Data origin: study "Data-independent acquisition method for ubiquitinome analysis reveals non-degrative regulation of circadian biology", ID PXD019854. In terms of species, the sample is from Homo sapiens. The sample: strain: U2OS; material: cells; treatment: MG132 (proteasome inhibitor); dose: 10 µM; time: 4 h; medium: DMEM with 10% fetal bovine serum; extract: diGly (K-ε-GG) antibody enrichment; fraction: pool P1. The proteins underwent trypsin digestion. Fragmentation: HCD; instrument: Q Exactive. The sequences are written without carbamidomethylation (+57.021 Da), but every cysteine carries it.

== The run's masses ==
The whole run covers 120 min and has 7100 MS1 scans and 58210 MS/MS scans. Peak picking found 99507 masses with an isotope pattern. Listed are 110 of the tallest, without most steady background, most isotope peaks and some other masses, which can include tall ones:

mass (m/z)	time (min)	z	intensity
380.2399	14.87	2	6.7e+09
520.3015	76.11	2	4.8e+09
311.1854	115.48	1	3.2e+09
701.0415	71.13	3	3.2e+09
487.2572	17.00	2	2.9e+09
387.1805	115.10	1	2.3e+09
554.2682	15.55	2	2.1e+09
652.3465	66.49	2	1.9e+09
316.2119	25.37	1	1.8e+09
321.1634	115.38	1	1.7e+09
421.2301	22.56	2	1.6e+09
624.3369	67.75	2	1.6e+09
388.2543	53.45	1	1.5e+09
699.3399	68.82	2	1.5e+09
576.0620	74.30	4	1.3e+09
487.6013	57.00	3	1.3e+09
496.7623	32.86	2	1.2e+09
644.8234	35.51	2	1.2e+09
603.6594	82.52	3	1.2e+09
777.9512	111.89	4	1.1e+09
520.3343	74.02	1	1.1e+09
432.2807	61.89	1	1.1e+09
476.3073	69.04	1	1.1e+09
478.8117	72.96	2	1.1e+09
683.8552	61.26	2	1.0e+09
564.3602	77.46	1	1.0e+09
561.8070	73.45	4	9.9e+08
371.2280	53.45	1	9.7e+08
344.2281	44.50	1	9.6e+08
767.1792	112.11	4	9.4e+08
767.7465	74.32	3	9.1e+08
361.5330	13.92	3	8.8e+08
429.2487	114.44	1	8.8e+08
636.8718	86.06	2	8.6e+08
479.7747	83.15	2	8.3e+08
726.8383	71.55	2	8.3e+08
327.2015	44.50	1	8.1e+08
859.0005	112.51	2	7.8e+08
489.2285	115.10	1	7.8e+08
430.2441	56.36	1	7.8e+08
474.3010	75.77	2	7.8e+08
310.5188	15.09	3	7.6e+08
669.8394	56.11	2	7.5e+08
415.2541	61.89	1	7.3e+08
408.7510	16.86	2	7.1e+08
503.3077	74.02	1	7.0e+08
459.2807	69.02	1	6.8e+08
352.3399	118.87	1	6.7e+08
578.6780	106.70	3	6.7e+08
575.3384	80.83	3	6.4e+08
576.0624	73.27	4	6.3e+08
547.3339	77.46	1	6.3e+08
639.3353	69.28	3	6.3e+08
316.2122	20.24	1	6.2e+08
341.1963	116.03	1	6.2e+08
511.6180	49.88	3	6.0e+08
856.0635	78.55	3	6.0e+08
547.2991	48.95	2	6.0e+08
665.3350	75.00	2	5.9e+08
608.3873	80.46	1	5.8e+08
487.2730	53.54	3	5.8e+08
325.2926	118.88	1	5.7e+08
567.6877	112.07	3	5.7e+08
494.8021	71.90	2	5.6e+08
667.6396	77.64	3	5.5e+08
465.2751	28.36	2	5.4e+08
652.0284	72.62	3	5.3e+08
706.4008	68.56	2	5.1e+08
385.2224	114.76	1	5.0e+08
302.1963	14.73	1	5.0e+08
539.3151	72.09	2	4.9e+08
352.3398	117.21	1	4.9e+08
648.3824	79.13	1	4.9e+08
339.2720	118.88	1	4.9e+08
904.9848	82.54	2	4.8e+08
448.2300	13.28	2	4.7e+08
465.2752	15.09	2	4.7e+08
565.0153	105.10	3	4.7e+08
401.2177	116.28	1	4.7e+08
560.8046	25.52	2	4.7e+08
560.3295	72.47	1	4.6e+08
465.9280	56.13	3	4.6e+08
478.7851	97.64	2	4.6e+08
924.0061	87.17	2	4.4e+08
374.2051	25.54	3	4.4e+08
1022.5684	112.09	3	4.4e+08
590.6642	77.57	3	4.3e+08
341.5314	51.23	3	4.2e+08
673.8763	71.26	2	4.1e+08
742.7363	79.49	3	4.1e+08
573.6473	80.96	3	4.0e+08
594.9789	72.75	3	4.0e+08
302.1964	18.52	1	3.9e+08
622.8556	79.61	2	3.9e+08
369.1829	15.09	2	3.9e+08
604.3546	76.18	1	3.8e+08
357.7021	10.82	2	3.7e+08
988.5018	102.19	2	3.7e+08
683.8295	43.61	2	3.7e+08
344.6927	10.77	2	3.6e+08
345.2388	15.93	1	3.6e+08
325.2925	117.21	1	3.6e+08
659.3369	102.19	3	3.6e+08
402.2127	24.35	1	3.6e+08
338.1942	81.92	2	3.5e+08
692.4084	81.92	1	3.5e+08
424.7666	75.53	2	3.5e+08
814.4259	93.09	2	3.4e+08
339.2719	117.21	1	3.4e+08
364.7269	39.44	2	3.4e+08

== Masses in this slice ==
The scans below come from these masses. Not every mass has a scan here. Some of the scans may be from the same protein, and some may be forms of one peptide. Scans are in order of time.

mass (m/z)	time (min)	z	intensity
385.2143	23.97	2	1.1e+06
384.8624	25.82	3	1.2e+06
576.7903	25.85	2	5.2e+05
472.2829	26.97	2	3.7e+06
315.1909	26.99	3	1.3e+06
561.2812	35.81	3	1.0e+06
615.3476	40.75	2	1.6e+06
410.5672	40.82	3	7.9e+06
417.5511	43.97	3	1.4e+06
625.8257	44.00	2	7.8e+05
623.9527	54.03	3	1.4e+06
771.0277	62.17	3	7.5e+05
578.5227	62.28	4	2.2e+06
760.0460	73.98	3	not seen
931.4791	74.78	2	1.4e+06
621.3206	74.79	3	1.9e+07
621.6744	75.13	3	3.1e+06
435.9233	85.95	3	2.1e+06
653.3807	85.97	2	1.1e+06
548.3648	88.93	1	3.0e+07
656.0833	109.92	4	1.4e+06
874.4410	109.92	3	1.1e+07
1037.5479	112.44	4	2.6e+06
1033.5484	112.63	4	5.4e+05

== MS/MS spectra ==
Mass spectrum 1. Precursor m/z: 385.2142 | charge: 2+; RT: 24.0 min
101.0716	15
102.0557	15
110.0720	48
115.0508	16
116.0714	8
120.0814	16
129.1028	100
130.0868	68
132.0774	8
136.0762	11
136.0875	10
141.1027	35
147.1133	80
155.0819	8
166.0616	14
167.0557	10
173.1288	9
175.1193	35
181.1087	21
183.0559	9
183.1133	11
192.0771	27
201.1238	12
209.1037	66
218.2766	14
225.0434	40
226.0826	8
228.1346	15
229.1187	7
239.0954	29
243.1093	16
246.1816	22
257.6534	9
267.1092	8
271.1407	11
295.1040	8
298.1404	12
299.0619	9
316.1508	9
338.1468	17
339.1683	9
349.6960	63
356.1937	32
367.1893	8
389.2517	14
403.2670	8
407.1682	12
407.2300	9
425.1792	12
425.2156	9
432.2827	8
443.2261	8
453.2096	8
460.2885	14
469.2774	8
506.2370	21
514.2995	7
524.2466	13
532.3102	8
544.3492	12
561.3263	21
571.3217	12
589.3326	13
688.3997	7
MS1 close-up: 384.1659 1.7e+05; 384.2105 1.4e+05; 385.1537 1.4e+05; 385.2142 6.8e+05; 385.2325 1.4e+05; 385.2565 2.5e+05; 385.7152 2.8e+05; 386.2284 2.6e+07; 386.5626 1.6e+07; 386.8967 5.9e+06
Best candidate: AHESVVK
Est. probability: 99%
From: Cytochrome c oxidase subunit 4 isoform 1, mitochondrial (COX4I1, P13073)
Identified fragments: E immonium (102.0557), H immonium (110.0720), y1-H2O (129.1028), y1-NH3 (130.0868), y1 (147.1133), a2 (181.1087), b2 (209.1037), y2 (246.1816), int ESV-H2O (298.1404), int ESV (316.1508), b3 (338.1468), y6++ (349.6960), b4-H2O (407.1682), b4 (425.1792), y4 (432.2827), int HESV (453.2096), b5-H2O (506.2370), b5 (524.2466), y5 (561.3263)

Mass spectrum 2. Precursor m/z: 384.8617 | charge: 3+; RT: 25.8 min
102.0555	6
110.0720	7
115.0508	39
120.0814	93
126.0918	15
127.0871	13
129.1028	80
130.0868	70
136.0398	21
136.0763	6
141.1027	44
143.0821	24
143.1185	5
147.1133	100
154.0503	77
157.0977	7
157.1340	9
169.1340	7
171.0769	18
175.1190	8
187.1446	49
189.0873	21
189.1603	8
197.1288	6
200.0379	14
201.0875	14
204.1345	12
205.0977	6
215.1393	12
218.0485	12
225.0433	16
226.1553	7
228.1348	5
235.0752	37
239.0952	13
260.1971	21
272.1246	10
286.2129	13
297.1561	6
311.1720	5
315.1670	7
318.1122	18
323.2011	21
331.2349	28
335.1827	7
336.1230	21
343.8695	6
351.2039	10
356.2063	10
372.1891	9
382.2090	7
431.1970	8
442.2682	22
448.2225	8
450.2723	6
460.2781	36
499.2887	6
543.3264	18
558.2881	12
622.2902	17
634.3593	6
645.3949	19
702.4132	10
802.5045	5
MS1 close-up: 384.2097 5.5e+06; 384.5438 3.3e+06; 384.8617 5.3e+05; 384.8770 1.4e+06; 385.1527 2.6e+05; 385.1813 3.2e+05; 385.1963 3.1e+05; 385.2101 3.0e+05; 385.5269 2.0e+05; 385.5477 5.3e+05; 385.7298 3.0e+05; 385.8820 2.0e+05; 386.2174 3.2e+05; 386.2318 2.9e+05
Best candidate: K(gg)EM(ox)PSVFGK
Est. probability: 99%
From: EH domain-containing protein 2 (EHD2, Q9NZN4) (or a close relative)
Identified fragments: E immonium (102.0555), F immonium (120.0814), y1-H2O (129.1028), y1-NH3 (130.0868), y1 (147.1133), y2 (204.1345), y3 (351.2039), b2 (372.1891), int M(ox)PSV (431.1970), y4 (450.2723), y6 (634.3593)

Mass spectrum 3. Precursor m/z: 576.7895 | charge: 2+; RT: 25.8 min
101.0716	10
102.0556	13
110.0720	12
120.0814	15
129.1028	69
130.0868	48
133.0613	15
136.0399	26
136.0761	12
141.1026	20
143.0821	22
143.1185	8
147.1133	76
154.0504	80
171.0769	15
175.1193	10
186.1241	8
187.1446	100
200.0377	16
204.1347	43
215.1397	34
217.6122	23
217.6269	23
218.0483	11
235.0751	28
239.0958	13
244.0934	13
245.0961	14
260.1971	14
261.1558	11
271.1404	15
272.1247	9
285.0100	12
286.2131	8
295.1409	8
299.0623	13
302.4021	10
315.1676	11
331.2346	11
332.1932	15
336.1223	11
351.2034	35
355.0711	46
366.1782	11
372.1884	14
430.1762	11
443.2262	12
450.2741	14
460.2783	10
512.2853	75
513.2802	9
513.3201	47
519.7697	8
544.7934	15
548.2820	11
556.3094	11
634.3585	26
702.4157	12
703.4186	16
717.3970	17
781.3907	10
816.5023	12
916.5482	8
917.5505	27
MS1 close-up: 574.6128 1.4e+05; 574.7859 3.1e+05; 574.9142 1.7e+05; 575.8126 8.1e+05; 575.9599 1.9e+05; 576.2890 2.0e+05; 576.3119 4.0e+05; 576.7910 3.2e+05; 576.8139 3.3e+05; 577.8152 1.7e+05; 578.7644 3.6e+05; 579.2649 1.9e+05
Same neutral mass as scan 2, at another charge and at about the same time. The peaks in common include that scan's b2, y1, y2, y3, y4 and y6.
Best candidate: K(gg)EM(ox)PSVFGK
Est. probability: 99%
From: EH domain-containing protein 2 (EHD2, Q9NZN4) (or a close relative)
Identified fragments: E immonium (102.0556), F immonium (120.0814), y1-H2O (129.1028), y1-NH3 (130.0868), y1 (147.1133), y2-H2O (186.1241), y2 (204.1347), y3 (351.2034), b2 (372.1884), y4 (450.2741), parent-CH4SO++ (544.7934), y6 (634.3585), y7-CH4SO (717.3970), y7 (781.3907)

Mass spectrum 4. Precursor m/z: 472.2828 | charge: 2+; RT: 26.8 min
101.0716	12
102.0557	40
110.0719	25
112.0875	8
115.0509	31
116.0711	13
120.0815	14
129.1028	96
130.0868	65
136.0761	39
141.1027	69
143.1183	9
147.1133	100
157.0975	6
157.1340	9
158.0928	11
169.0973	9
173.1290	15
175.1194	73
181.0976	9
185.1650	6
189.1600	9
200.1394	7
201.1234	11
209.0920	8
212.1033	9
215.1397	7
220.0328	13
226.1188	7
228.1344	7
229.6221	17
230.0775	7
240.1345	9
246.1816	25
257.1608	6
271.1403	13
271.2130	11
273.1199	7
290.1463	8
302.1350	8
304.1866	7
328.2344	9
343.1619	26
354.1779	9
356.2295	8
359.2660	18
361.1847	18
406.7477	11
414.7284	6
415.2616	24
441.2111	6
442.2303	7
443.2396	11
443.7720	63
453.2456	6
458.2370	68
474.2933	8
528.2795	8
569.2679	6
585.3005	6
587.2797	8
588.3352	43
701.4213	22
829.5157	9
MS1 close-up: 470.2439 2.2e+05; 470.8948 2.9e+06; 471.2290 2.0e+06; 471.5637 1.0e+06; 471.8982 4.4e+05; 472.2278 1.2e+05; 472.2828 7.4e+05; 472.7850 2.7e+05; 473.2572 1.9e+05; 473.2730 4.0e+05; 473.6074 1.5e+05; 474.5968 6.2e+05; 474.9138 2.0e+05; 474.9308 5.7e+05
Best candidate: K(gg)LNDLVK
Est. probability: 99%
From: EH domain-containing protein 2 (EHD2, Q9NZN4)
Identified fragments: y1-H2O (129.1028), y1-NH3 (130.0868), y1 (147.1133), y2 (246.1816), a2 (328.2344), int LND (343.1619), b2 (356.2295), y3 (359.2660), int NDLV (442.2303), b3-NH3 (453.2456), y4 (474.2933), b4 (585.3005), y5 (588.3352), y6 (701.4213)

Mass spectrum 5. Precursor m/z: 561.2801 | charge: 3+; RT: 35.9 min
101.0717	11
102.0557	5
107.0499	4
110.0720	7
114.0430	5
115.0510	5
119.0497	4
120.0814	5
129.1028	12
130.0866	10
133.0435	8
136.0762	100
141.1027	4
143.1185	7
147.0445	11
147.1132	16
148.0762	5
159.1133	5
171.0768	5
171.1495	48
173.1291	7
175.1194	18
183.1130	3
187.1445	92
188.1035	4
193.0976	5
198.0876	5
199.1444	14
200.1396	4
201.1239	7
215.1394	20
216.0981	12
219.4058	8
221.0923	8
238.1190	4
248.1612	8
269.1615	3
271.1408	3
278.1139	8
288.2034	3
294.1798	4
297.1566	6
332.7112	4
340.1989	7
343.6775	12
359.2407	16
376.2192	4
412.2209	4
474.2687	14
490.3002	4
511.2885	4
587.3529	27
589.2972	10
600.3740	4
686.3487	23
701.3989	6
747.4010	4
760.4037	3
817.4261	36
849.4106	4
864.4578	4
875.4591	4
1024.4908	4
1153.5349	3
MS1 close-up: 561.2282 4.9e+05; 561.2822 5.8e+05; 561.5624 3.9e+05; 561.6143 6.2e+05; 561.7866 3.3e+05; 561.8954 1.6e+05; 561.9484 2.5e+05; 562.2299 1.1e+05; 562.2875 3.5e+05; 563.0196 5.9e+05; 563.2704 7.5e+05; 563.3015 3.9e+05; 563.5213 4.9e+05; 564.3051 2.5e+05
Best candidate: TLNTVECYNPK(gg)TK
Est. probability: 99%
From: Kelch-like protein 5 (KLHL5, Q96PQ7) (or a close relative)
Identified fragments: E immonium (102.0557), y1-H2O (129.1028), y1-NH3 (130.0866), C(cam) immonium (133.0435), Y immonium (136.0762), y1 (147.1132), int TV-CO (173.1291), int TV-H2O (183.1130), a2 (187.1445), int NT-CO (188.1035), int NT-H2O (198.0876), int TV (201.1239), b2 (215.1394), int NT (216.0981), y2 (248.1612), int YN (278.1139), y4++ (294.1798), int PK(gg) (340.1989), b4-H2O (412.2209), y3 (490.3002), b5-H2O (511.2885), y4 (587.3529), y5 (701.3989), y6 (864.4578), y7 (1024.4908), y8 (1153.5349)

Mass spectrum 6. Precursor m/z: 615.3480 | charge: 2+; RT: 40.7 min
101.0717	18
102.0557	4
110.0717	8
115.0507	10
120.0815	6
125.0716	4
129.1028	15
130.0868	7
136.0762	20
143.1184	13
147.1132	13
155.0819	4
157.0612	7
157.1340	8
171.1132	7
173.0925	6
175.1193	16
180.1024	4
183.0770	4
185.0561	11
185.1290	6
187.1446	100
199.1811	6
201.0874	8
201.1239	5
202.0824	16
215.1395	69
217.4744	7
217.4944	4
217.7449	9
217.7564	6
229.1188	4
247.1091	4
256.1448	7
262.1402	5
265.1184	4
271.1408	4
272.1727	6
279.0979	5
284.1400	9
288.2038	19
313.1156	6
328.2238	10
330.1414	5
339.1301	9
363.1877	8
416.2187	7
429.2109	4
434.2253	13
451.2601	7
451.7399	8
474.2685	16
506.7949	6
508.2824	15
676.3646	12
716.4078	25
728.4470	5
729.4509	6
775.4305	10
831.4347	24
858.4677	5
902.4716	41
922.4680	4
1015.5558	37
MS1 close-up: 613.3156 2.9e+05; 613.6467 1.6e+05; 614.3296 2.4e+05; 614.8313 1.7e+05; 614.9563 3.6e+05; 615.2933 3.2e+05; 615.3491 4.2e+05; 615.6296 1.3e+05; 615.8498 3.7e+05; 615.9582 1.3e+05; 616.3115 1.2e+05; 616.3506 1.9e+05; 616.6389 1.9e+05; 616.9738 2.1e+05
Best candidate: TLLADK(gg)GEIR
Est. probability: 99%
From: Metastasis-associated protein MTA1 (MTA1, Q13330) (or a close relative)
Identified fragments: E immonium (102.0557), int LA-CO (157.1340), y1 (175.1193), int LA (185.1290), a2 (187.1446), b2 (215.1395), y2 (288.2038), b3 (328.2238), y6++ (416.2187), int ADK(gg) (429.2109), y7++ (451.7399), y4 (474.2685), y8++ (508.2824), y5 (716.4078), y6 (831.4347), y7 (902.4716), y8 (1015.5558)

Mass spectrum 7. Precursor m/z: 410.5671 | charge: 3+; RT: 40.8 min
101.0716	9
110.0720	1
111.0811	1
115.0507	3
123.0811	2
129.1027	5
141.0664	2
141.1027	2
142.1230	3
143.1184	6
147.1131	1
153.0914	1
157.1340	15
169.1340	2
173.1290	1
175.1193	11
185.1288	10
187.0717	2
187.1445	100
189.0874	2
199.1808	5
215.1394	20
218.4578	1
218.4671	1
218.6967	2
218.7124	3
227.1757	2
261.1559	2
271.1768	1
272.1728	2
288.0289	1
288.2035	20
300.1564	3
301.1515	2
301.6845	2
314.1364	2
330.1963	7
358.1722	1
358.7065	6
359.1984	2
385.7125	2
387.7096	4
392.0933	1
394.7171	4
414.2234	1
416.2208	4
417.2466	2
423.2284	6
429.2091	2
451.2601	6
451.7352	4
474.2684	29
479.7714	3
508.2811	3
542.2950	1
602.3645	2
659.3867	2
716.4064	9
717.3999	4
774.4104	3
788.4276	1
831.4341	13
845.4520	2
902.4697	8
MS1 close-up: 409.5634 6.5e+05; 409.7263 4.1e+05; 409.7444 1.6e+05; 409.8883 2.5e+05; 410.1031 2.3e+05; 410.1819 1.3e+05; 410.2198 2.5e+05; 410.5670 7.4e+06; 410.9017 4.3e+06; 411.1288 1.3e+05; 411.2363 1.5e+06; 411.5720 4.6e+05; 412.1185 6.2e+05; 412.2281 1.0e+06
The same neutral mass as scan 6, in a different charge state and at about the same time. The peaks in common include scan 6's y2, y4, y5, y6, y6++, y7, y7++ and y8++.
Best candidate: TLLADK(gg)GEIR
Est. probability: 99%
From: Metastasis-associated protein MTA1 (MTA1, Q13330) (or a close relative)
Identified fragments: int LA-CO (157.1340), y1 (175.1193), int LA (185.1288), int AD (187.0717), a2 (187.1445), int LL-CO (199.1808), b2 (215.1394), int LL (227.1757), y2-NH3 (271.1768), y2 (288.2035), int LAD (300.1564), int DK(gg) (358.1722), y5++ (358.7065), y6++ (416.2208), y3 (417.2466), int ADK(gg) (429.2091), y7++ (451.7352), y4 (474.2684), y8++ (508.2811), int LADK(gg) (542.2950), y5 (716.4064), y6 (831.4341), y7 (902.4697)

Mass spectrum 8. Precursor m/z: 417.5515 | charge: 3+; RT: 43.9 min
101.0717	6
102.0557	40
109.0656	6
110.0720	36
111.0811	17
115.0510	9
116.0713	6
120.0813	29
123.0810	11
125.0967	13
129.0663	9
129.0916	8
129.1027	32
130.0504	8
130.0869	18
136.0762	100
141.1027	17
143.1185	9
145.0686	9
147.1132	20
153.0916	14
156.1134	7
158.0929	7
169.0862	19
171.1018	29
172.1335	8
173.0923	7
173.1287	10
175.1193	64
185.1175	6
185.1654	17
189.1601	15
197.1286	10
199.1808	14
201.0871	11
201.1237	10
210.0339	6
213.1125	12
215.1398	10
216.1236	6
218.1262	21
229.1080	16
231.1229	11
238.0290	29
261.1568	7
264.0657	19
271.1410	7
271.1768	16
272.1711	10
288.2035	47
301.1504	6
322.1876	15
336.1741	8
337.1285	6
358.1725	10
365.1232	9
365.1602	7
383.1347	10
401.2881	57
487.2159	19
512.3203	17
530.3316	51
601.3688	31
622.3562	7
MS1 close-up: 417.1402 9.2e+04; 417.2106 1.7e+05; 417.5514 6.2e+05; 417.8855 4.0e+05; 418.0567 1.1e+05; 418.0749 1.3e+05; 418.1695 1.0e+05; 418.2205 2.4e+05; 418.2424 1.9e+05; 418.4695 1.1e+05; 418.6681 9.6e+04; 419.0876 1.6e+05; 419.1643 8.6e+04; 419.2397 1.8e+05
Best candidate: DK(gg)EYAEIIR
Est. probability: 99%
From: Ubiquitin-conjugating enzyme E2 R2 (UBE2R2, Q712K3)
Identified fragments: E immonium (102.0557), Y immonium (136.0762), y1-NH3 (158.0929), y1 (175.1193), y2-NH3 (271.1768), y2 (288.2035), b2 (358.1725), y3 (401.2881), b3 (487.2159), y4-H2O (512.3203), y4 (530.3316), y5 (601.3688)

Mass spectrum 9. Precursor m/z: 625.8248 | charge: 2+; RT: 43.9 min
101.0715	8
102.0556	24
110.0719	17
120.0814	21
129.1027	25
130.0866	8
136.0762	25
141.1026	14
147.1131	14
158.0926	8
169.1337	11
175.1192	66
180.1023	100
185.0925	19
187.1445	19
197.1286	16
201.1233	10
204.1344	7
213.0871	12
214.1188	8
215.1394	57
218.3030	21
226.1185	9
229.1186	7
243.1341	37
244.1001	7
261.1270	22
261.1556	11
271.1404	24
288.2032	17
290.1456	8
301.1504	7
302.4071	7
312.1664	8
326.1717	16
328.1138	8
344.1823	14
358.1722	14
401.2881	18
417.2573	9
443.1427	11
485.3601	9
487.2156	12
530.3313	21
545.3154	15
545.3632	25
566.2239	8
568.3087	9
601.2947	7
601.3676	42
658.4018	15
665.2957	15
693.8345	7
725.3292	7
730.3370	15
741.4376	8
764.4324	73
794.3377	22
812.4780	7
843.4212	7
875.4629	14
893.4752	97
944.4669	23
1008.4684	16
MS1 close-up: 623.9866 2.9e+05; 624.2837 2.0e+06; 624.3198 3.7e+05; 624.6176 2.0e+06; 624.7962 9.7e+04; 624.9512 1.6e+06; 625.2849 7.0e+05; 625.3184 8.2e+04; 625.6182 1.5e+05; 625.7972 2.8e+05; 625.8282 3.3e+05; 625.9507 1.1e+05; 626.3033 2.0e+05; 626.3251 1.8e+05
Same neutral mass as scan 8, in a different charge state and at about the same time. Shared peaks include scan 8's b2, b3, y1, y2, y3, y4 and y5.
Best candidate: DK(gg)EYAEIIR
Est. probability: 99%
From: Ubiquitin-conjugating enzyme E2 R2 (UBE2R2, Q712K3)
Identified fragments: E immonium (102.0556), Y immonium (136.0762), y1-NH3 (158.0926), y1 (175.1192), y2 (288.2032), b2 (358.1722), y3 (401.2881), b3 (487.2156), y4 (530.3313), y8++ (568.3087), y5 (601.3676), y6 (764.4324), y7-H2O (875.4629), y7 (893.4752)

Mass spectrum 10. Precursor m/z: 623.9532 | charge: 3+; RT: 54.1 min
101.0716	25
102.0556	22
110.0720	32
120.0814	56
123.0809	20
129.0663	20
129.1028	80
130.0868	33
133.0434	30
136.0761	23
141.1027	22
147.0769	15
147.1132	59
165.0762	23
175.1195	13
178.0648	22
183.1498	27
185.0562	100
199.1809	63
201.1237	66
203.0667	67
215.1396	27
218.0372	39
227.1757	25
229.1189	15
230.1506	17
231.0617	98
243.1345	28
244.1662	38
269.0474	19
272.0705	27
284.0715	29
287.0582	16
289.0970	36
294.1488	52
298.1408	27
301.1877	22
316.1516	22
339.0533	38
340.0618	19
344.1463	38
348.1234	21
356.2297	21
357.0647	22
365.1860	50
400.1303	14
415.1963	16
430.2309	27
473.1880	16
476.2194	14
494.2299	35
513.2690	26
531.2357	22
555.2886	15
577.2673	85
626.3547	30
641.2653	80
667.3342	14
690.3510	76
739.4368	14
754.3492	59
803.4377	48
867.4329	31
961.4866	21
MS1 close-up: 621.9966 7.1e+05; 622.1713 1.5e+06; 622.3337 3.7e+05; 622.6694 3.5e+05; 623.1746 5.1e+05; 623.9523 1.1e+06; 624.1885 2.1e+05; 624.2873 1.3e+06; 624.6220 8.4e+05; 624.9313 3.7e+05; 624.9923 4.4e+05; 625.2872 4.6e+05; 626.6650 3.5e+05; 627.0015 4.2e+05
Best candidate: DDIECQK(gg)LIM(ox)EAM(ox)K
Est. probability: 99%
From: Kelch-like protein 5 (KLHL5, Q96PQ7)
Identified fragments: Q immonium (101.0716), E immonium (102.0556), y1-H2O (129.1028), y1-NH3 (130.0868), C(cam) immonium (133.0434), y1 (147.1132), a2 (203.0667), y2-CH4SO (230.1506), b2 (231.0617), y2 (294.1488), y3-CH4SO (301.1877), a3 (316.1516), b3 (344.1463), int M(ox)EA (348.1234), y3 (365.1860), y4-CH4SO (430.2309), b4 (473.1880), y4-H2O (476.2194), y4 (494.2299), int CQK(gg) (531.2357), y8++ (555.2886), y5-CH4SO (577.2673), y5 (641.2653), y6-CH4SO (690.3510), y6 (754.3492), y7-CH4SO (803.4377), y7 (867.4329)

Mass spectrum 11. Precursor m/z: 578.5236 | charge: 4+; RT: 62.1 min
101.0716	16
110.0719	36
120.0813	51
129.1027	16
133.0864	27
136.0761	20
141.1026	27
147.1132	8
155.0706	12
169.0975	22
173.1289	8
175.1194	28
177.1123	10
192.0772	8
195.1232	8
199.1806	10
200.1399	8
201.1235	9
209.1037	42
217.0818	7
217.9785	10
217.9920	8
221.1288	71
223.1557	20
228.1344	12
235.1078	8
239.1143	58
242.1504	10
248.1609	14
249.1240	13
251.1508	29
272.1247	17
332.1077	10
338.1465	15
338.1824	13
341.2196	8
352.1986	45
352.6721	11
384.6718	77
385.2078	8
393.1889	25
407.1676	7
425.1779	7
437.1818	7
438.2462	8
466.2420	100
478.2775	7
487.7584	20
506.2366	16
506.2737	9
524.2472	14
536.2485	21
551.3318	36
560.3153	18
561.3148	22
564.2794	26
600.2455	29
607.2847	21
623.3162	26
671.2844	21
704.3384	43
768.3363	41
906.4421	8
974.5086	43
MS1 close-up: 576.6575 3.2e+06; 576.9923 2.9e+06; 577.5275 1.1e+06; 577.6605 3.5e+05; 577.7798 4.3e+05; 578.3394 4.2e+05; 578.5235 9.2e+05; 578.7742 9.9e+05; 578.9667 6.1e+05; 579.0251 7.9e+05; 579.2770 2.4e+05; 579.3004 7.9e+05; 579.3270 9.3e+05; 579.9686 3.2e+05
Against scan 1, this peptide measures about 1541.65 Da heavier. Recurring here: scan 1's b2, b3, b4 and b5.
Best candidate: AHESVVK(gg)SEDFSLPAYM(ox)DR
Est. probability: 99%
From: Cytochrome c oxidase subunit 4 isoform 1, mitochondrial (COX4I1, P13073)
Identified fragments: H immonium (110.0719), F immonium (120.0813), Y immonium (136.0761), y1 (175.1194), b2 (209.1037), int SED (332.1077), b3 (338.1465), y6-CH4SO++ (352.6721), y6++ (384.6718), b4-H2O (407.1676), b4 (425.1779), y3 (437.1818), b5-H2O (506.2366), b5 (524.2472), y4-CH4SO (536.2485), y4 (600.2455), y5-CH4SO (607.2847), b6 (623.3162), y5 (671.2844), y6-CH4SO (704.3384), y6 (768.3363)

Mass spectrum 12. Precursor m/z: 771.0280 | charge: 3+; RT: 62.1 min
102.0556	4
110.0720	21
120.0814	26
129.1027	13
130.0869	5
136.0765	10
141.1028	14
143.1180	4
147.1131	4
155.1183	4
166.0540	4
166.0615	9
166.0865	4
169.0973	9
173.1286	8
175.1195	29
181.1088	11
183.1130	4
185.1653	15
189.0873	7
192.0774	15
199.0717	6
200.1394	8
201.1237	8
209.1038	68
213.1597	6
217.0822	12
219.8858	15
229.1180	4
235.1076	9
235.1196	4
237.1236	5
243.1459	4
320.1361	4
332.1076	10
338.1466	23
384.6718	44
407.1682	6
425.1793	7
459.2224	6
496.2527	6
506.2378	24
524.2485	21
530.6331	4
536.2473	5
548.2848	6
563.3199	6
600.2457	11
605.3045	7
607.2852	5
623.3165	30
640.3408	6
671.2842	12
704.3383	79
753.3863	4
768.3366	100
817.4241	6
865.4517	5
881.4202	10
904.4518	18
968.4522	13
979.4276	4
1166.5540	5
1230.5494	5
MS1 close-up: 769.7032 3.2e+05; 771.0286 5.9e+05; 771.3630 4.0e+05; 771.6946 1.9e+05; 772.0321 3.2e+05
The same neutral mass as scan 11, at another charge and at about the same time. The peaks in common include scan 11's b4, b5, b6, y1, y4, y5, y6 and y6++.
Best candidate: AHESVVK(gg)SEDFSLPAYM(ox)DR
Est. probability: 99%
From: Cytochrome c oxidase subunit 4 isoform 1, mitochondrial (COX4I1, P13073)
Identified fragments: E immonium (102.0556), H immonium (110.0720), F immonium (120.0814), Y immonium (136.0765), int PA-CO (141.1028), int PA (169.0973), int SL-CO (173.1286), y1 (175.1195), a2 (181.1088), int SL-H2O (183.1130), int ES-CO (189.0873), int ES-H2O (199.0717), int SL (201.1237), b2 (209.1038), int ES (217.0822), int FS (235.1076), b3-H2O (320.1361), int SED (332.1076), b3 (338.1466), y6++ (384.6718), b4-H2O (407.1682), b4 (425.1793), int K(gg)SE (459.2224), a5 (496.2527), b5-H2O (506.2378), b5 (524.2485), y4-CH4SO (536.2473), y4 (600.2457), b6-H2O (605.3045), y5-CH4SO (607.2852), b6 (623.3165), y5 (671.2842), y6-CH4SO (704.3383), y6 (768.3366), y7-CH4SO (817.4241), b7 (865.4517), y7 (881.4202), y8-CH4SO (904.4518), y8 (968.4522), y10-CH4SO (1166.5540), y10 (1230.5494)

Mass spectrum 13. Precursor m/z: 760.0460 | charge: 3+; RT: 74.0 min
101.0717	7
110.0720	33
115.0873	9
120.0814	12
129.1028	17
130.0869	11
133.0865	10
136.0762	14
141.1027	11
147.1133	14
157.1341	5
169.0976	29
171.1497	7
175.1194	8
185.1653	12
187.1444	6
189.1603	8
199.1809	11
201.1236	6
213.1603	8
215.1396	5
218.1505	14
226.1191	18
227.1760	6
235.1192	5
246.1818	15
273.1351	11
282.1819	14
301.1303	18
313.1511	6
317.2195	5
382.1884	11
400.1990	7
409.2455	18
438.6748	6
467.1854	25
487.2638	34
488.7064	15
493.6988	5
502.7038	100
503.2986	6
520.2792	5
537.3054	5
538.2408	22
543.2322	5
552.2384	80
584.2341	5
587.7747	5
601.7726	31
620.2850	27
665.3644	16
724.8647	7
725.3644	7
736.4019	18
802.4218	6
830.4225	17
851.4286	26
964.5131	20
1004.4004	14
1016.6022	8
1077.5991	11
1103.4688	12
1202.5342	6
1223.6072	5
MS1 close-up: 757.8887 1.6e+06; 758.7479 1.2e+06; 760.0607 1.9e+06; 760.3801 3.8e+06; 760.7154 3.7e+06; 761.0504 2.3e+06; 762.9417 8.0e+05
Best candidate: HYVYGPLPQSFDK(gg)EWVAK
Est. probability: 99%
From: Cytochrome c oxidase subunit 4 isoform 1, mitochondrial (COX4I1, P13073)
Identified fragments: Q immonium (101.0717), H immonium (110.0720), F immonium (120.0814), y1-H2O (129.1028), y1-NH3 (130.0869), Y immonium (136.0762), y1 (147.1133), y2-NH3 (201.1236), y2 (218.1505), a2 (273.1351), b2 (301.1303), int PQS (313.1511), y3 (317.2195), b3-H2O (382.1884), b3 (400.1990), y4 (503.2986), b5 (620.2850), y11++ (724.8647), y11++ M+1 (725.3644), a7 (802.4218), b7 (830.4225), y9 (1223.6072)

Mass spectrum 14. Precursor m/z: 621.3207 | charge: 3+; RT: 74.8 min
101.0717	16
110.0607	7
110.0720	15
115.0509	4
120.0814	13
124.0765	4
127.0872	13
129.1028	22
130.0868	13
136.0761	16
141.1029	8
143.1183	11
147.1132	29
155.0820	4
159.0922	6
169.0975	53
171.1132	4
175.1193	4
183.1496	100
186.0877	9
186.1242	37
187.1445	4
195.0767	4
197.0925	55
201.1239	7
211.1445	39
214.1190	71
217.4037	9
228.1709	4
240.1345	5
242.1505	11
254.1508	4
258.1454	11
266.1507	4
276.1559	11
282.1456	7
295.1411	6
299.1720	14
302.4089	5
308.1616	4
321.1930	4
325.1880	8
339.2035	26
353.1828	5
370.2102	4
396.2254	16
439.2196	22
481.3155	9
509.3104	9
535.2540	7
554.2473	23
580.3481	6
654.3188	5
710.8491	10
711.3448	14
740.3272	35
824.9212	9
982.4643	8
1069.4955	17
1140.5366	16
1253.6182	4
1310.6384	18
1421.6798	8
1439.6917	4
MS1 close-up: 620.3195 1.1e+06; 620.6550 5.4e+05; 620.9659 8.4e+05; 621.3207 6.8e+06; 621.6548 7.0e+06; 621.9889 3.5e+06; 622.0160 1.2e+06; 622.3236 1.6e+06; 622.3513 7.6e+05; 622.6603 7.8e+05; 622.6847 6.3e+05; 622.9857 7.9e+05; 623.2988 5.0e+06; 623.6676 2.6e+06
Best candidate: VNPIQGLASK(gg)WDYEK
Est. probability: 99%
From: Cytochrome c oxidase subunit 4 isoform 1, mitochondrial (COX4I1, P13073)
Identified fragments: Q immonium (101.0717), y1-H2O (129.1028), y1-NH3 (130.0868), Y immonium (136.0761), int GL-CO (143.1183), y1 (147.1132), W immonium (159.0922), int GL (171.1132), int PI-CO (183.1496), int QG (186.0877), a2 (186.1242), b2-NH3 (197.0925), int PI (211.1445), b2 (214.1190), int IQ (242.1505), y2-H2O (258.1454), y2 (276.1559), int IQG (299.1720), int NPI (325.1880), int PIQ (339.2035), int QGLA (370.2102), int PIQG (396.2254), y3 (439.2196), int PIQGL (509.3104), y7++ (535.2540), y4 (554.2473), int PIQGLA (580.3481), y11-H2O++ (710.8491), y11-NH3++ (711.3448), y5 (740.3272), y13++ (824.9212), y6 (982.4643), y7 (1069.4955), y8 (1140.5366), y9 (1253.6182), y10 (1310.6384), y11-NH3 (1421.6798)

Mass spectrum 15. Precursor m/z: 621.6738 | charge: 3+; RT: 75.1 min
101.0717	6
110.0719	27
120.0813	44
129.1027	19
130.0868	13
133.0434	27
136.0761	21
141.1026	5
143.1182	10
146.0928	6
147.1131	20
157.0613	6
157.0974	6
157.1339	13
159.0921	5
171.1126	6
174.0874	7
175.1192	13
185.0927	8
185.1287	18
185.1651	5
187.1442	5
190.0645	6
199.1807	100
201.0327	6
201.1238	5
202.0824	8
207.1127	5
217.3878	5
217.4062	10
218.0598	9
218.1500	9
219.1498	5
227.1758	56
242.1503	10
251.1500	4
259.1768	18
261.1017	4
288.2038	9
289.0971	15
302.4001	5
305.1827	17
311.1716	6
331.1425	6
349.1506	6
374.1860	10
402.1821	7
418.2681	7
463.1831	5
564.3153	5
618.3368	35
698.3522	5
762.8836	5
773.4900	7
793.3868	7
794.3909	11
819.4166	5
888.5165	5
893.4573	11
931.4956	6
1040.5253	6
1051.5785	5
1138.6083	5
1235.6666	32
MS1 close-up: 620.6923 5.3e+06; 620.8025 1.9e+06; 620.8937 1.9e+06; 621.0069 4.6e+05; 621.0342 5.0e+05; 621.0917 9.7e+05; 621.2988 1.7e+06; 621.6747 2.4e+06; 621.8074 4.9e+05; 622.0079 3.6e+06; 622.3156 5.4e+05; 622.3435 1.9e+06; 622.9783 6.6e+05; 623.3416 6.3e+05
Best candidate: ILLAGCPSYDK(gg)LLSAK
Est. probability: 99%
From: Bifunctional UDP-N-acetylglucosamine 2-epimerase/N-acetylmannosamine kinase (GNE, Q9Y223)
Identified fragments: y1-H2O (129.1027), y1-NH3 (130.0868), C(cam) immonium (133.0434), Y immonium (136.0761), y1 (147.1131), int PS-CO (157.0974), int LA-CO (157.1339), int PS (185.0927), int LA (185.1287), int GC-CO (190.0645), a2 (199.1807), y2-NH3 (201.1238), int GC (218.0598), y2 (218.1500), b2 (227.1758), int LAG (242.1503), int AGC (289.0971), y3 (305.1827), int LAGC (402.1821), y4 (418.2681), int PSYD (463.1831), y10++ (618.3368), y11++ (698.3522), y6 (773.4900), y7 (888.5165), y8 (1051.5785), y9 (1138.6083), y10 (1235.6666)

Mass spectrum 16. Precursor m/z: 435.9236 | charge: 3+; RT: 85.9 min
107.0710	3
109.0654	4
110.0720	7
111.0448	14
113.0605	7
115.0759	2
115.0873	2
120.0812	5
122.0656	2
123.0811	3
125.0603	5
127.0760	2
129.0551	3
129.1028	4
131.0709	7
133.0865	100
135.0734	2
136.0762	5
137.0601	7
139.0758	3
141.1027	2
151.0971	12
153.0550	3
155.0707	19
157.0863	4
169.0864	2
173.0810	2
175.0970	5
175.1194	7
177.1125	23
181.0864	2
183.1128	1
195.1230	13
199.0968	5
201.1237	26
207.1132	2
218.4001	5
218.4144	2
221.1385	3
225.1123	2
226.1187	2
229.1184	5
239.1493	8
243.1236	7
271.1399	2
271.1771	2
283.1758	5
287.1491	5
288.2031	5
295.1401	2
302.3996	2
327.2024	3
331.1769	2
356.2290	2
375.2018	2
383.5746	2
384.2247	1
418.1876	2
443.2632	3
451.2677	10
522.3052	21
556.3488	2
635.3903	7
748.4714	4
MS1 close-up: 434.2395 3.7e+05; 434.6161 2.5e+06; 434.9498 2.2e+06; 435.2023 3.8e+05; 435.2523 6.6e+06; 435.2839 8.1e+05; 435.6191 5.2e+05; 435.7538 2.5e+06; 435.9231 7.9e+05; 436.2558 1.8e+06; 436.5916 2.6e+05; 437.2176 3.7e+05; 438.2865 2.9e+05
Best candidate: DLSK(gg)LLAYIR
Est. probability: 99%
From: Kelch-like protein 5 (KLHL5, Q96PQ7)
Identified fragments: Y immonium (136.0762), y1 (175.1194), a2 (201.1237), b2 (229.1184), y2-NH3 (271.1771), y2 (288.2031), int LSK(gg) (443.2632), y3 (451.2677), y4 (522.3052), int LSK(gg)L (556.3488), y5 (635.3903), y6 (748.4714)

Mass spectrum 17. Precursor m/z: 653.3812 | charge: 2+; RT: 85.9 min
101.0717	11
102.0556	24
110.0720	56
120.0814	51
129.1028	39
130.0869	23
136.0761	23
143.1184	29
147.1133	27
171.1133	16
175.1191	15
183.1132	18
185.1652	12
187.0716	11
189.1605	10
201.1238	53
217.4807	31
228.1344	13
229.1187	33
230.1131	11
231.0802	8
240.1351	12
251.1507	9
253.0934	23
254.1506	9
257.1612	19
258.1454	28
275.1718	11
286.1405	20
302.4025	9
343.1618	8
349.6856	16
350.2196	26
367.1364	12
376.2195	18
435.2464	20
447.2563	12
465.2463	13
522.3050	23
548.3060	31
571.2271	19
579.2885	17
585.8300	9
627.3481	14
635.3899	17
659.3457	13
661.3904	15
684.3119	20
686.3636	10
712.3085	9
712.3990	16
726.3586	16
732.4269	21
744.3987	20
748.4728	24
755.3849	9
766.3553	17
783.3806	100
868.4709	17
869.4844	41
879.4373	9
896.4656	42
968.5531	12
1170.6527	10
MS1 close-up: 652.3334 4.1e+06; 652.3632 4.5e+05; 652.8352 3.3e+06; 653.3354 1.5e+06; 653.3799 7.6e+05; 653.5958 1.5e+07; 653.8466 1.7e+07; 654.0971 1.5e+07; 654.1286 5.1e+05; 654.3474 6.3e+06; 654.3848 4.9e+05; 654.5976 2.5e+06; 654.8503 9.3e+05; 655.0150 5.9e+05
The same neutral mass as scan 16, at another charge and at about the same time. Recurring here: scan 16's b2, y1, y4, y5 and y6.
Best candidate: DLSK(gg)LLAYIR
Est. probability: 90%
From: Kelch-like protein 5 (KLHL5, Q96PQ7)
Identified fragments: Y immonium (136.0761), y1 (175.1191), a2 (201.1238), b2 (229.1187), y4 (522.3050), y5 (635.3899), y6 (748.4728)
Likely co-fragmented peptide: VIHDNFGIVEGLM(ox)TTVHAITATQK, charge 4, m/z 653.59; its peaks: y1 (147.1133), y2 (275.1718), b3 (350.2196), y3 (376.2195), y4 (447.2563), b4 (465.2463), y5 (548.3060), b5 (579.2885), y6 (661.3904), b6 (726.3586), y7 (732.4269), b7 (783.3806), y8 (869.4844), b8 (896.4656), y9 (968.5531), y11 (1170.6527)

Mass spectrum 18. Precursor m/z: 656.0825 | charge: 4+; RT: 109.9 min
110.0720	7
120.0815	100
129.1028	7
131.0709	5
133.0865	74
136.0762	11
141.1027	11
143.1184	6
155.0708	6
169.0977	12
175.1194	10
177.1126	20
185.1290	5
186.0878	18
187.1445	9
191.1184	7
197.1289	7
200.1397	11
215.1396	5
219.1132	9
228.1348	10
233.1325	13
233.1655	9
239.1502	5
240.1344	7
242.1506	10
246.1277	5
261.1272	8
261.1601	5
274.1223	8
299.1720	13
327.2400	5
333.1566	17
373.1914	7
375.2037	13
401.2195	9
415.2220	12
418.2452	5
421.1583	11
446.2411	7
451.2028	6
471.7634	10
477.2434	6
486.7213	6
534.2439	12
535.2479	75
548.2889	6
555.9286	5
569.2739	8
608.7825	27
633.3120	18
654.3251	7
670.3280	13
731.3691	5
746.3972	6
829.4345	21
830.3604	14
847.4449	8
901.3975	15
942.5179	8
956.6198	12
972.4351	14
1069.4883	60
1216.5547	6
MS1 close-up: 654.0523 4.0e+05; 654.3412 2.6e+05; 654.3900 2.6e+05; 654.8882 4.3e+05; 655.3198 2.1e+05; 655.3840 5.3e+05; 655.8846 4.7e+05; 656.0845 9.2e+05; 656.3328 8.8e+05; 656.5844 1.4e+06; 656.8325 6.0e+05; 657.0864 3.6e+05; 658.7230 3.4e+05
Best candidate: M(ox)ICLVLTIFANLFPAACTGAHER
Est. probability: 99%
From: Nucleoside diphosphate kinase 3 (NME3, Q13232)
Identified fragments: H immonium (110.0720), F immonium (120.0815), int PA-CO (141.1027), int PA (169.0977), y1 (175.1194), int AN (186.0878), int LT-CO (187.1445), int FA-CO (191.1184), b2-CH4SO (197.1289), int NL-CO (200.1397), int LT (215.1396), int FA (219.1132), int NL (228.1348), a2 (233.1325), int IF-CO (233.1655), int PAA (240.1344), int IC-CO (246.1277), b2 (261.1272), int IF (261.1601), int IC (274.1223), int ANL (299.1720), int FAN (333.1566), int CLV (373.1914), int NLF (375.2037), b3 (421.1583), int IFAN (446.2411), y8++ (451.2028), y9++ (486.7213), b4 (534.2439), y10++ (535.2479), y11++ (608.7825), b5 (633.3120), y6 (670.3280), b6 (746.3972), b7-H2O (829.4345), y7 (830.3604), b7 (847.4449), y8 (901.3975), b8-H2O (942.5179), y9 (972.4351), y10 (1069.4883), y11 (1216.5547)

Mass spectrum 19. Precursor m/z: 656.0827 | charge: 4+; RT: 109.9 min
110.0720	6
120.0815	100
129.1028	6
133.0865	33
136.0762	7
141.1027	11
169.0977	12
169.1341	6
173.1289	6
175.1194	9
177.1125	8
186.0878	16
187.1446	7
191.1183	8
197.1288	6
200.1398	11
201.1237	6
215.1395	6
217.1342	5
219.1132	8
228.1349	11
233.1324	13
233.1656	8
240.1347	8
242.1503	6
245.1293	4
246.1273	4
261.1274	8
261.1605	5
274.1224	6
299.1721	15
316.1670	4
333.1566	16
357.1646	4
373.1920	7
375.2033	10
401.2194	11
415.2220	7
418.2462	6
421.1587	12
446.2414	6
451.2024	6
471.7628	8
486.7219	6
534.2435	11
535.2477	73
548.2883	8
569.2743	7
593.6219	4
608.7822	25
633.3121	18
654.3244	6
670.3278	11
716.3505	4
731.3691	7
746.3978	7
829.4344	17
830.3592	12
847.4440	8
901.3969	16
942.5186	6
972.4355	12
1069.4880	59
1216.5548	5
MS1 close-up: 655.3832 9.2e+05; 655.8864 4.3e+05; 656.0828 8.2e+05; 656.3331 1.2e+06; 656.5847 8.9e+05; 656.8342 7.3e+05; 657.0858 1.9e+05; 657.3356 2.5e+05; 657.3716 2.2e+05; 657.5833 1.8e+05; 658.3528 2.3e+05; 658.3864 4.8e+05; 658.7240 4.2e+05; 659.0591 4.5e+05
Same precursor as scan 18 and at about the same time. Shared peaks include that scan's y8, y8++, y9, y9++, y10, y10++, y11 and y11++.
Best candidate: M(ox)ICLVLTIFANLFPAACTGAHER
Est. probability: 99%
From: Nucleoside diphosphate kinase 3 (NME3, Q13232)
Identified fragments: H immonium (110.0720), F immonium (120.0815), int PA-CO (141.1027), int PA (169.0977), y1 (175.1194), int AN (186.0878), int LT-CO (187.1446), int FA-CO (191.1183), b2-CH4SO (197.1288), int NL-CO (200.1398), int LT (215.1395), int FP-CO (217.1342), int FA (219.1132), int NL (228.1349), a2 (233.1324), int IF-CO (233.1656), int PAA (240.1347), int FP (245.1293), int IC-CO (246.1273), b2 (261.1274), int IF (261.1605), int IC (274.1224), int ANL (299.1721), int FPA (316.1670), int FAN (333.1566), y10+++ (357.1646), int CLV (373.1920), int NLF (375.2033), b3 (421.1587), int IFAN (446.2414), y8++ (451.2024), y9++ (486.7219), b4 (534.2435), y10++ (535.2477), y11++ (608.7822), b5 (633.3121), y6 (670.3278), b6 (746.3978), b7-H2O (829.4344), y7 (830.3592), b7 (847.4440), y8 (901.3969), b8-H2O (942.5186), y9 (972.4355), y10 (1069.4880), y11 (1216.5548)

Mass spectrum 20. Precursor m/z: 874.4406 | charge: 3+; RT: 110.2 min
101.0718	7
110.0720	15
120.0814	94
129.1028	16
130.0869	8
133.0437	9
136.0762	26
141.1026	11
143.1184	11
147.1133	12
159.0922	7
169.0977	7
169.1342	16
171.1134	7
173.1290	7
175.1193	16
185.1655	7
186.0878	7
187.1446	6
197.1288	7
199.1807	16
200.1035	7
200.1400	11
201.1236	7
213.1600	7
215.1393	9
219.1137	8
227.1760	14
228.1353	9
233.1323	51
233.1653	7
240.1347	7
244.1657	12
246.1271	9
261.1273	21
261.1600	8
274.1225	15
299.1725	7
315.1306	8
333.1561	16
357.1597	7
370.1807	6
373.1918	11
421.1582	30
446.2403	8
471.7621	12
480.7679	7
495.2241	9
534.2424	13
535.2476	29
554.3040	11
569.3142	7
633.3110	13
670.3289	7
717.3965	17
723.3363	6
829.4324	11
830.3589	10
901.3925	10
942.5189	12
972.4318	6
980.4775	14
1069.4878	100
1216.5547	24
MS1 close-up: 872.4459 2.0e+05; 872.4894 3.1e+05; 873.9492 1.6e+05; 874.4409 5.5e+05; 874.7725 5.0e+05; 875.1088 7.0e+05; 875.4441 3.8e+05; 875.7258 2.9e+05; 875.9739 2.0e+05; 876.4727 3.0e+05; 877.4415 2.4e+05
Same neutral mass as scan 18, at another charge and at about the same time. Shared peaks include that scan's y1, y6, y7, y8, y9, y10, y10++ and y11.
Best candidate: M(ox)ICLVLTIFANLFPAACTGAHER
Est. probability: 99%
From: Nucleoside diphosphate kinase 3 (NME3, Q13232)
Identified fragments: H immonium (110.0720), F immonium (120.0814), C(cam) immonium (133.0437), int PA-CO (141.1026), int PA (169.0977), y1 (175.1193), int LV-CO (185.1655), int AN (186.0878), int LT-CO (187.1446), b2-CH4SO (197.1288), int NL-CO (200.1400), int LV (213.1600), int LT (215.1393), int FA (219.1137), int NL (228.1353), a2 (233.1323), int IF-CO (233.1653), int PAA (240.1347), int IC-CO (246.1271), b2 (261.1273), int IF (261.1600), int IC (274.1225), int ANL (299.1725), int FAN (333.1561), b3-CH4SO (357.1597), int CLV (373.1918), b3 (421.1582), int IFAN (446.2403), b4 (534.2424), y10++ (535.2476), b5-CH4SO (569.3142), b5 (633.3110), y6 (670.3289), b7-H2O (829.4324), y7 (830.3589), y8 (901.3925), b8-H2O (942.5189), y9 (972.4318), y10 (1069.4878), y11 (1216.5547)

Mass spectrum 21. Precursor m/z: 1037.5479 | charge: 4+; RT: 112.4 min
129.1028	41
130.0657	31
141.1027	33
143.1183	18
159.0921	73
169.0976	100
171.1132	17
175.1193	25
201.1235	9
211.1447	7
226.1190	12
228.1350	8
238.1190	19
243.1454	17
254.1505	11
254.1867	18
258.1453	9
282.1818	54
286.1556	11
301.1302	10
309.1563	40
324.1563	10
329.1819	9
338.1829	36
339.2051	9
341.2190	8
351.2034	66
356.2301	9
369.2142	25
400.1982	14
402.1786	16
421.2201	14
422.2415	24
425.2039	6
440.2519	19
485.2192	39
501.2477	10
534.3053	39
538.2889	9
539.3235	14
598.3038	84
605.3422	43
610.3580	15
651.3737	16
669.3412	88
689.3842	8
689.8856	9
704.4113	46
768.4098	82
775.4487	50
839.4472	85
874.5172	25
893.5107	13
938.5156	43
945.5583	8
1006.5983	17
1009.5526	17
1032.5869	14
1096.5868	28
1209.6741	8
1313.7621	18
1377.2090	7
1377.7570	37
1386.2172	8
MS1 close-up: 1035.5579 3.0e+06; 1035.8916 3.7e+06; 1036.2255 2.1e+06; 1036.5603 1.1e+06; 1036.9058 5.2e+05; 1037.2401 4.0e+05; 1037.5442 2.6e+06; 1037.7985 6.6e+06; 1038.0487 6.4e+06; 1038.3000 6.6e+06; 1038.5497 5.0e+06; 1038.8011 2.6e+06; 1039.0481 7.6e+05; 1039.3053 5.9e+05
Best candidate: LNKPPETLITTIDSSSSWWTNWVIPAISAVAVALM(ox)YR
Est. probability: 90%
From: Cytochrome b5 (CYB5A, P00167)
Identified fragments: int PA-CO (141.1027), int AV-CO (143.1183), W immonium (159.0921), int PA (169.0976), int AV (171.1132), y1 (175.1193), int IS (201.1235), int IP (211.1447), b2 (228.1350), int NK (243.1454), int SAV (258.1453), int IPA (282.1818), int WV (286.1556), int NW (301.1302), int PPE (324.1563), int SAVA (329.1819), y2 (338.1829), b3-NH3 (339.2051), int AVAV (341.2190), b3 (356.2301), int PAIS (369.2142), int NWV (400.1982), int WTN (402.1786), y3-CH4SO (421.2201), int PPET (425.2039), int PAISA (440.2519), y3 (485.2192), int TNWV (501.2477), y4-CH4SO (534.3053), int PPETL (538.2889), int PAISAV (539.3235), y4 (598.3038), y11++ (605.3422), int PPETLI (651.3737), y5 (669.3412), y13++ (689.3842), y13++ M+1 (689.8856), y6-CH4SO (704.4113), y6 (768.4098), y7-CH4SO (775.4487), y7 (839.4472), y8-CH4SO (874.5172), b8 (893.5107), y8 (938.5156), y9-CH4SO (945.5583), b9 (1006.5983), y9 (1009.5526), y10-CH4SO (1032.5869), y10 (1096.5868), y11 (1209.6741), y13-CH4SO (1313.7621), b24-NH3++ (1377.2090), y13 (1377.7570)

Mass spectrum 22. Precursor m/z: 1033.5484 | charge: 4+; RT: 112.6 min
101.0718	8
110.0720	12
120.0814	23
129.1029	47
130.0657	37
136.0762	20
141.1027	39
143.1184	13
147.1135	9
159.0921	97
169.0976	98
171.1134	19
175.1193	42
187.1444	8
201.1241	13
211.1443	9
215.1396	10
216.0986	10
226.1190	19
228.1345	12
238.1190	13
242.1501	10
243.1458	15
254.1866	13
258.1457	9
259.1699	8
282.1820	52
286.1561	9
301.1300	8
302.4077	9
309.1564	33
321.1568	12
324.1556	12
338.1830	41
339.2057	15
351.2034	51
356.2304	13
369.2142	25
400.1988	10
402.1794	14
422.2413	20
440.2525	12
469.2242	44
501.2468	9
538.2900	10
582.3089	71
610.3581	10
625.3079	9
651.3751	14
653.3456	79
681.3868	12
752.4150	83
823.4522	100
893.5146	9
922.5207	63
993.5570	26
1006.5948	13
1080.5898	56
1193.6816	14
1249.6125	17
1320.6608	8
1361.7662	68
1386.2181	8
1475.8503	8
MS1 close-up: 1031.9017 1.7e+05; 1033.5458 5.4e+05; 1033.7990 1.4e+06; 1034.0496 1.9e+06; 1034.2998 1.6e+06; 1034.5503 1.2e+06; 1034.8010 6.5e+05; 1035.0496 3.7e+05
Compared with scan 21, the neutral mass is about 16.00 Da lighter. Recurring here: that scan's b2, b3, b8, b9, y1 and y2. Moved by the same mass: scan 21's y3 to 469.2242, y4 to 582.3089, y5 to 653.3456, y6 to 752.4150, y7 to 823.4522.
Best candidate: LNKPPETLITTIDSSSSWWTNWVIPAISAVAVALMYR
Est. probability: 90%
From: Cytochrome b5 (CYB5A, P00167)
Identified fragments: Y immonium (136.0762), int PA-CO (141.1027), int AV-CO (143.1184), W immonium (159.0921), int PA (169.0976), int AV (171.1134), y1 (175.1193), int TL-CO (187.1444), int IS (201.1241), int IP (211.1443), int TL (215.1396), int TN (216.0986), b2 (228.1345), int AVA (242.1501), int NK (243.1458), int SAV (258.1457), int IPA (282.1820), int WV (286.1561), int NW (301.1300), y2-NH3 (321.1568), int PPE (324.1556), y2 (338.1830), b3-NH3 (339.2057), b3 (356.2304), int PAIS (369.2142), int NWV (400.1988), int WTN (402.1794), int PAISA (440.2525), y3 (469.2242), int TNWV (501.2468), int PPETL (538.2900), y4 (582.3089), int PPETLI (651.3751), y5 (653.3456), y13++ (681.3868), y6 (752.4150), y7 (823.4522), b8 (893.5146), y8 (922.5207), y9 (993.5570), b9 (1006.5948), y10 (1080.5898), y11 (1193.6816), b23-NH3++ (1320.6608), y13 (1361.7662)

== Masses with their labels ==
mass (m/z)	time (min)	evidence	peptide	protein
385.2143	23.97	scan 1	AHESVVK	COX4I1
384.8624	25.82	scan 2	K(gg)EM(ox)PSVFGK	EHD2 (or a close relative)
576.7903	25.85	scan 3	K(gg)EM(ox)PSVFGK	EHD2 (or a close relative)
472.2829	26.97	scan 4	K(gg)LNDLVK	EHD2
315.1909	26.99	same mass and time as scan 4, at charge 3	K(gg)LNDLVK	EHD2
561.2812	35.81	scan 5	TLNTVECYNPK(gg)TK	KLHL5 (or a close relative)
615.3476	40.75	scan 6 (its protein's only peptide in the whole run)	TLLADK(gg)GEIR	MTA1 (or a close relative) (rests on one peptide)
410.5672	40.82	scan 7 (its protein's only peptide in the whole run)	TLLADK(gg)GEIR	MTA1 (or a close relative) (rests on one peptide)
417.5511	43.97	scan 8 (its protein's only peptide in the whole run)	DK(gg)EYAEIIR	UBE2R2 (rests on one peptide)
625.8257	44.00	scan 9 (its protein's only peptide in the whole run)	DK(gg)EYAEIIR	UBE2R2 (rests on one peptide)
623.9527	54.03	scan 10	DDIECQK(gg)LIM(ox)EAM(ox)K	KLHL5
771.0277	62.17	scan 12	AHESVVK(gg)SEDFSLPAYM(ox)DR	COX4I1
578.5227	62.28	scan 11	AHESVVK(gg)SEDFSLPAYM(ox)DR	COX4I1
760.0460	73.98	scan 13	HYVYGPLPQSFDK(gg)EWVAK	COX4I1
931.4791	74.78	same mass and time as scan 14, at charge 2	VNPIQGLASK(gg)WDYEK	COX4I1
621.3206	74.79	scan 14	VNPIQGLASK(gg)WDYEK	COX4I1
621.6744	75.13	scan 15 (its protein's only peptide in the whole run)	ILLAGCPSYDK(gg)LLSAK	GNE (rests on one peptide)
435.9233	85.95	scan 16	DLSK(gg)LLAYIR	KLHL5
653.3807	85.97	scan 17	DLSK(gg)LLAYIR	KLHL5
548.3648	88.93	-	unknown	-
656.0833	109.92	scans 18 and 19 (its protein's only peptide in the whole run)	M(ox)ICLVLTIFANLFPAACTGAHER	NME3 (rests on one peptide)
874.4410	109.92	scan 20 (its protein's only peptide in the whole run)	M(ox)ICLVLTIFANLFPAACTGAHER	NME3 (rests on one peptide)
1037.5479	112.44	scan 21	LNKPPETLITTIDSSSSWWTNWVIPAISAVAVALM(ox)YR	CYB5A
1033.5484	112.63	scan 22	LNKPPETLITTIDSSSSWWTNWVIPAISAVAVALMYR	CYB5A

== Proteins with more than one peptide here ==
- Scans 1, 11, 12, 13 and 14: 4 peptides of Cytochrome c oxidase subunit 4 isoform 1, mitochondrial (COX4I1, P13073). These scans cover residues 23-41, 123-140 and 150-164 of its 169 residues.
- Scans 2, 3 and 4: 2 peptides of EH domain-containing protein 2 (EHD2, Q9NZN4). These scans cover residues 293-299 and 316-324 of its 543 residues. 1 of the peptides could also come from a close relative.
- Scans 5, 10, 16 and 17: 3 peptides of Kelch-like protein 5 (KLHL5, Q96PQ7). These scans cover residues 401-410, 430-443 and 527-539 of its 755 residues. 1 of the peptides could also come from a close relative.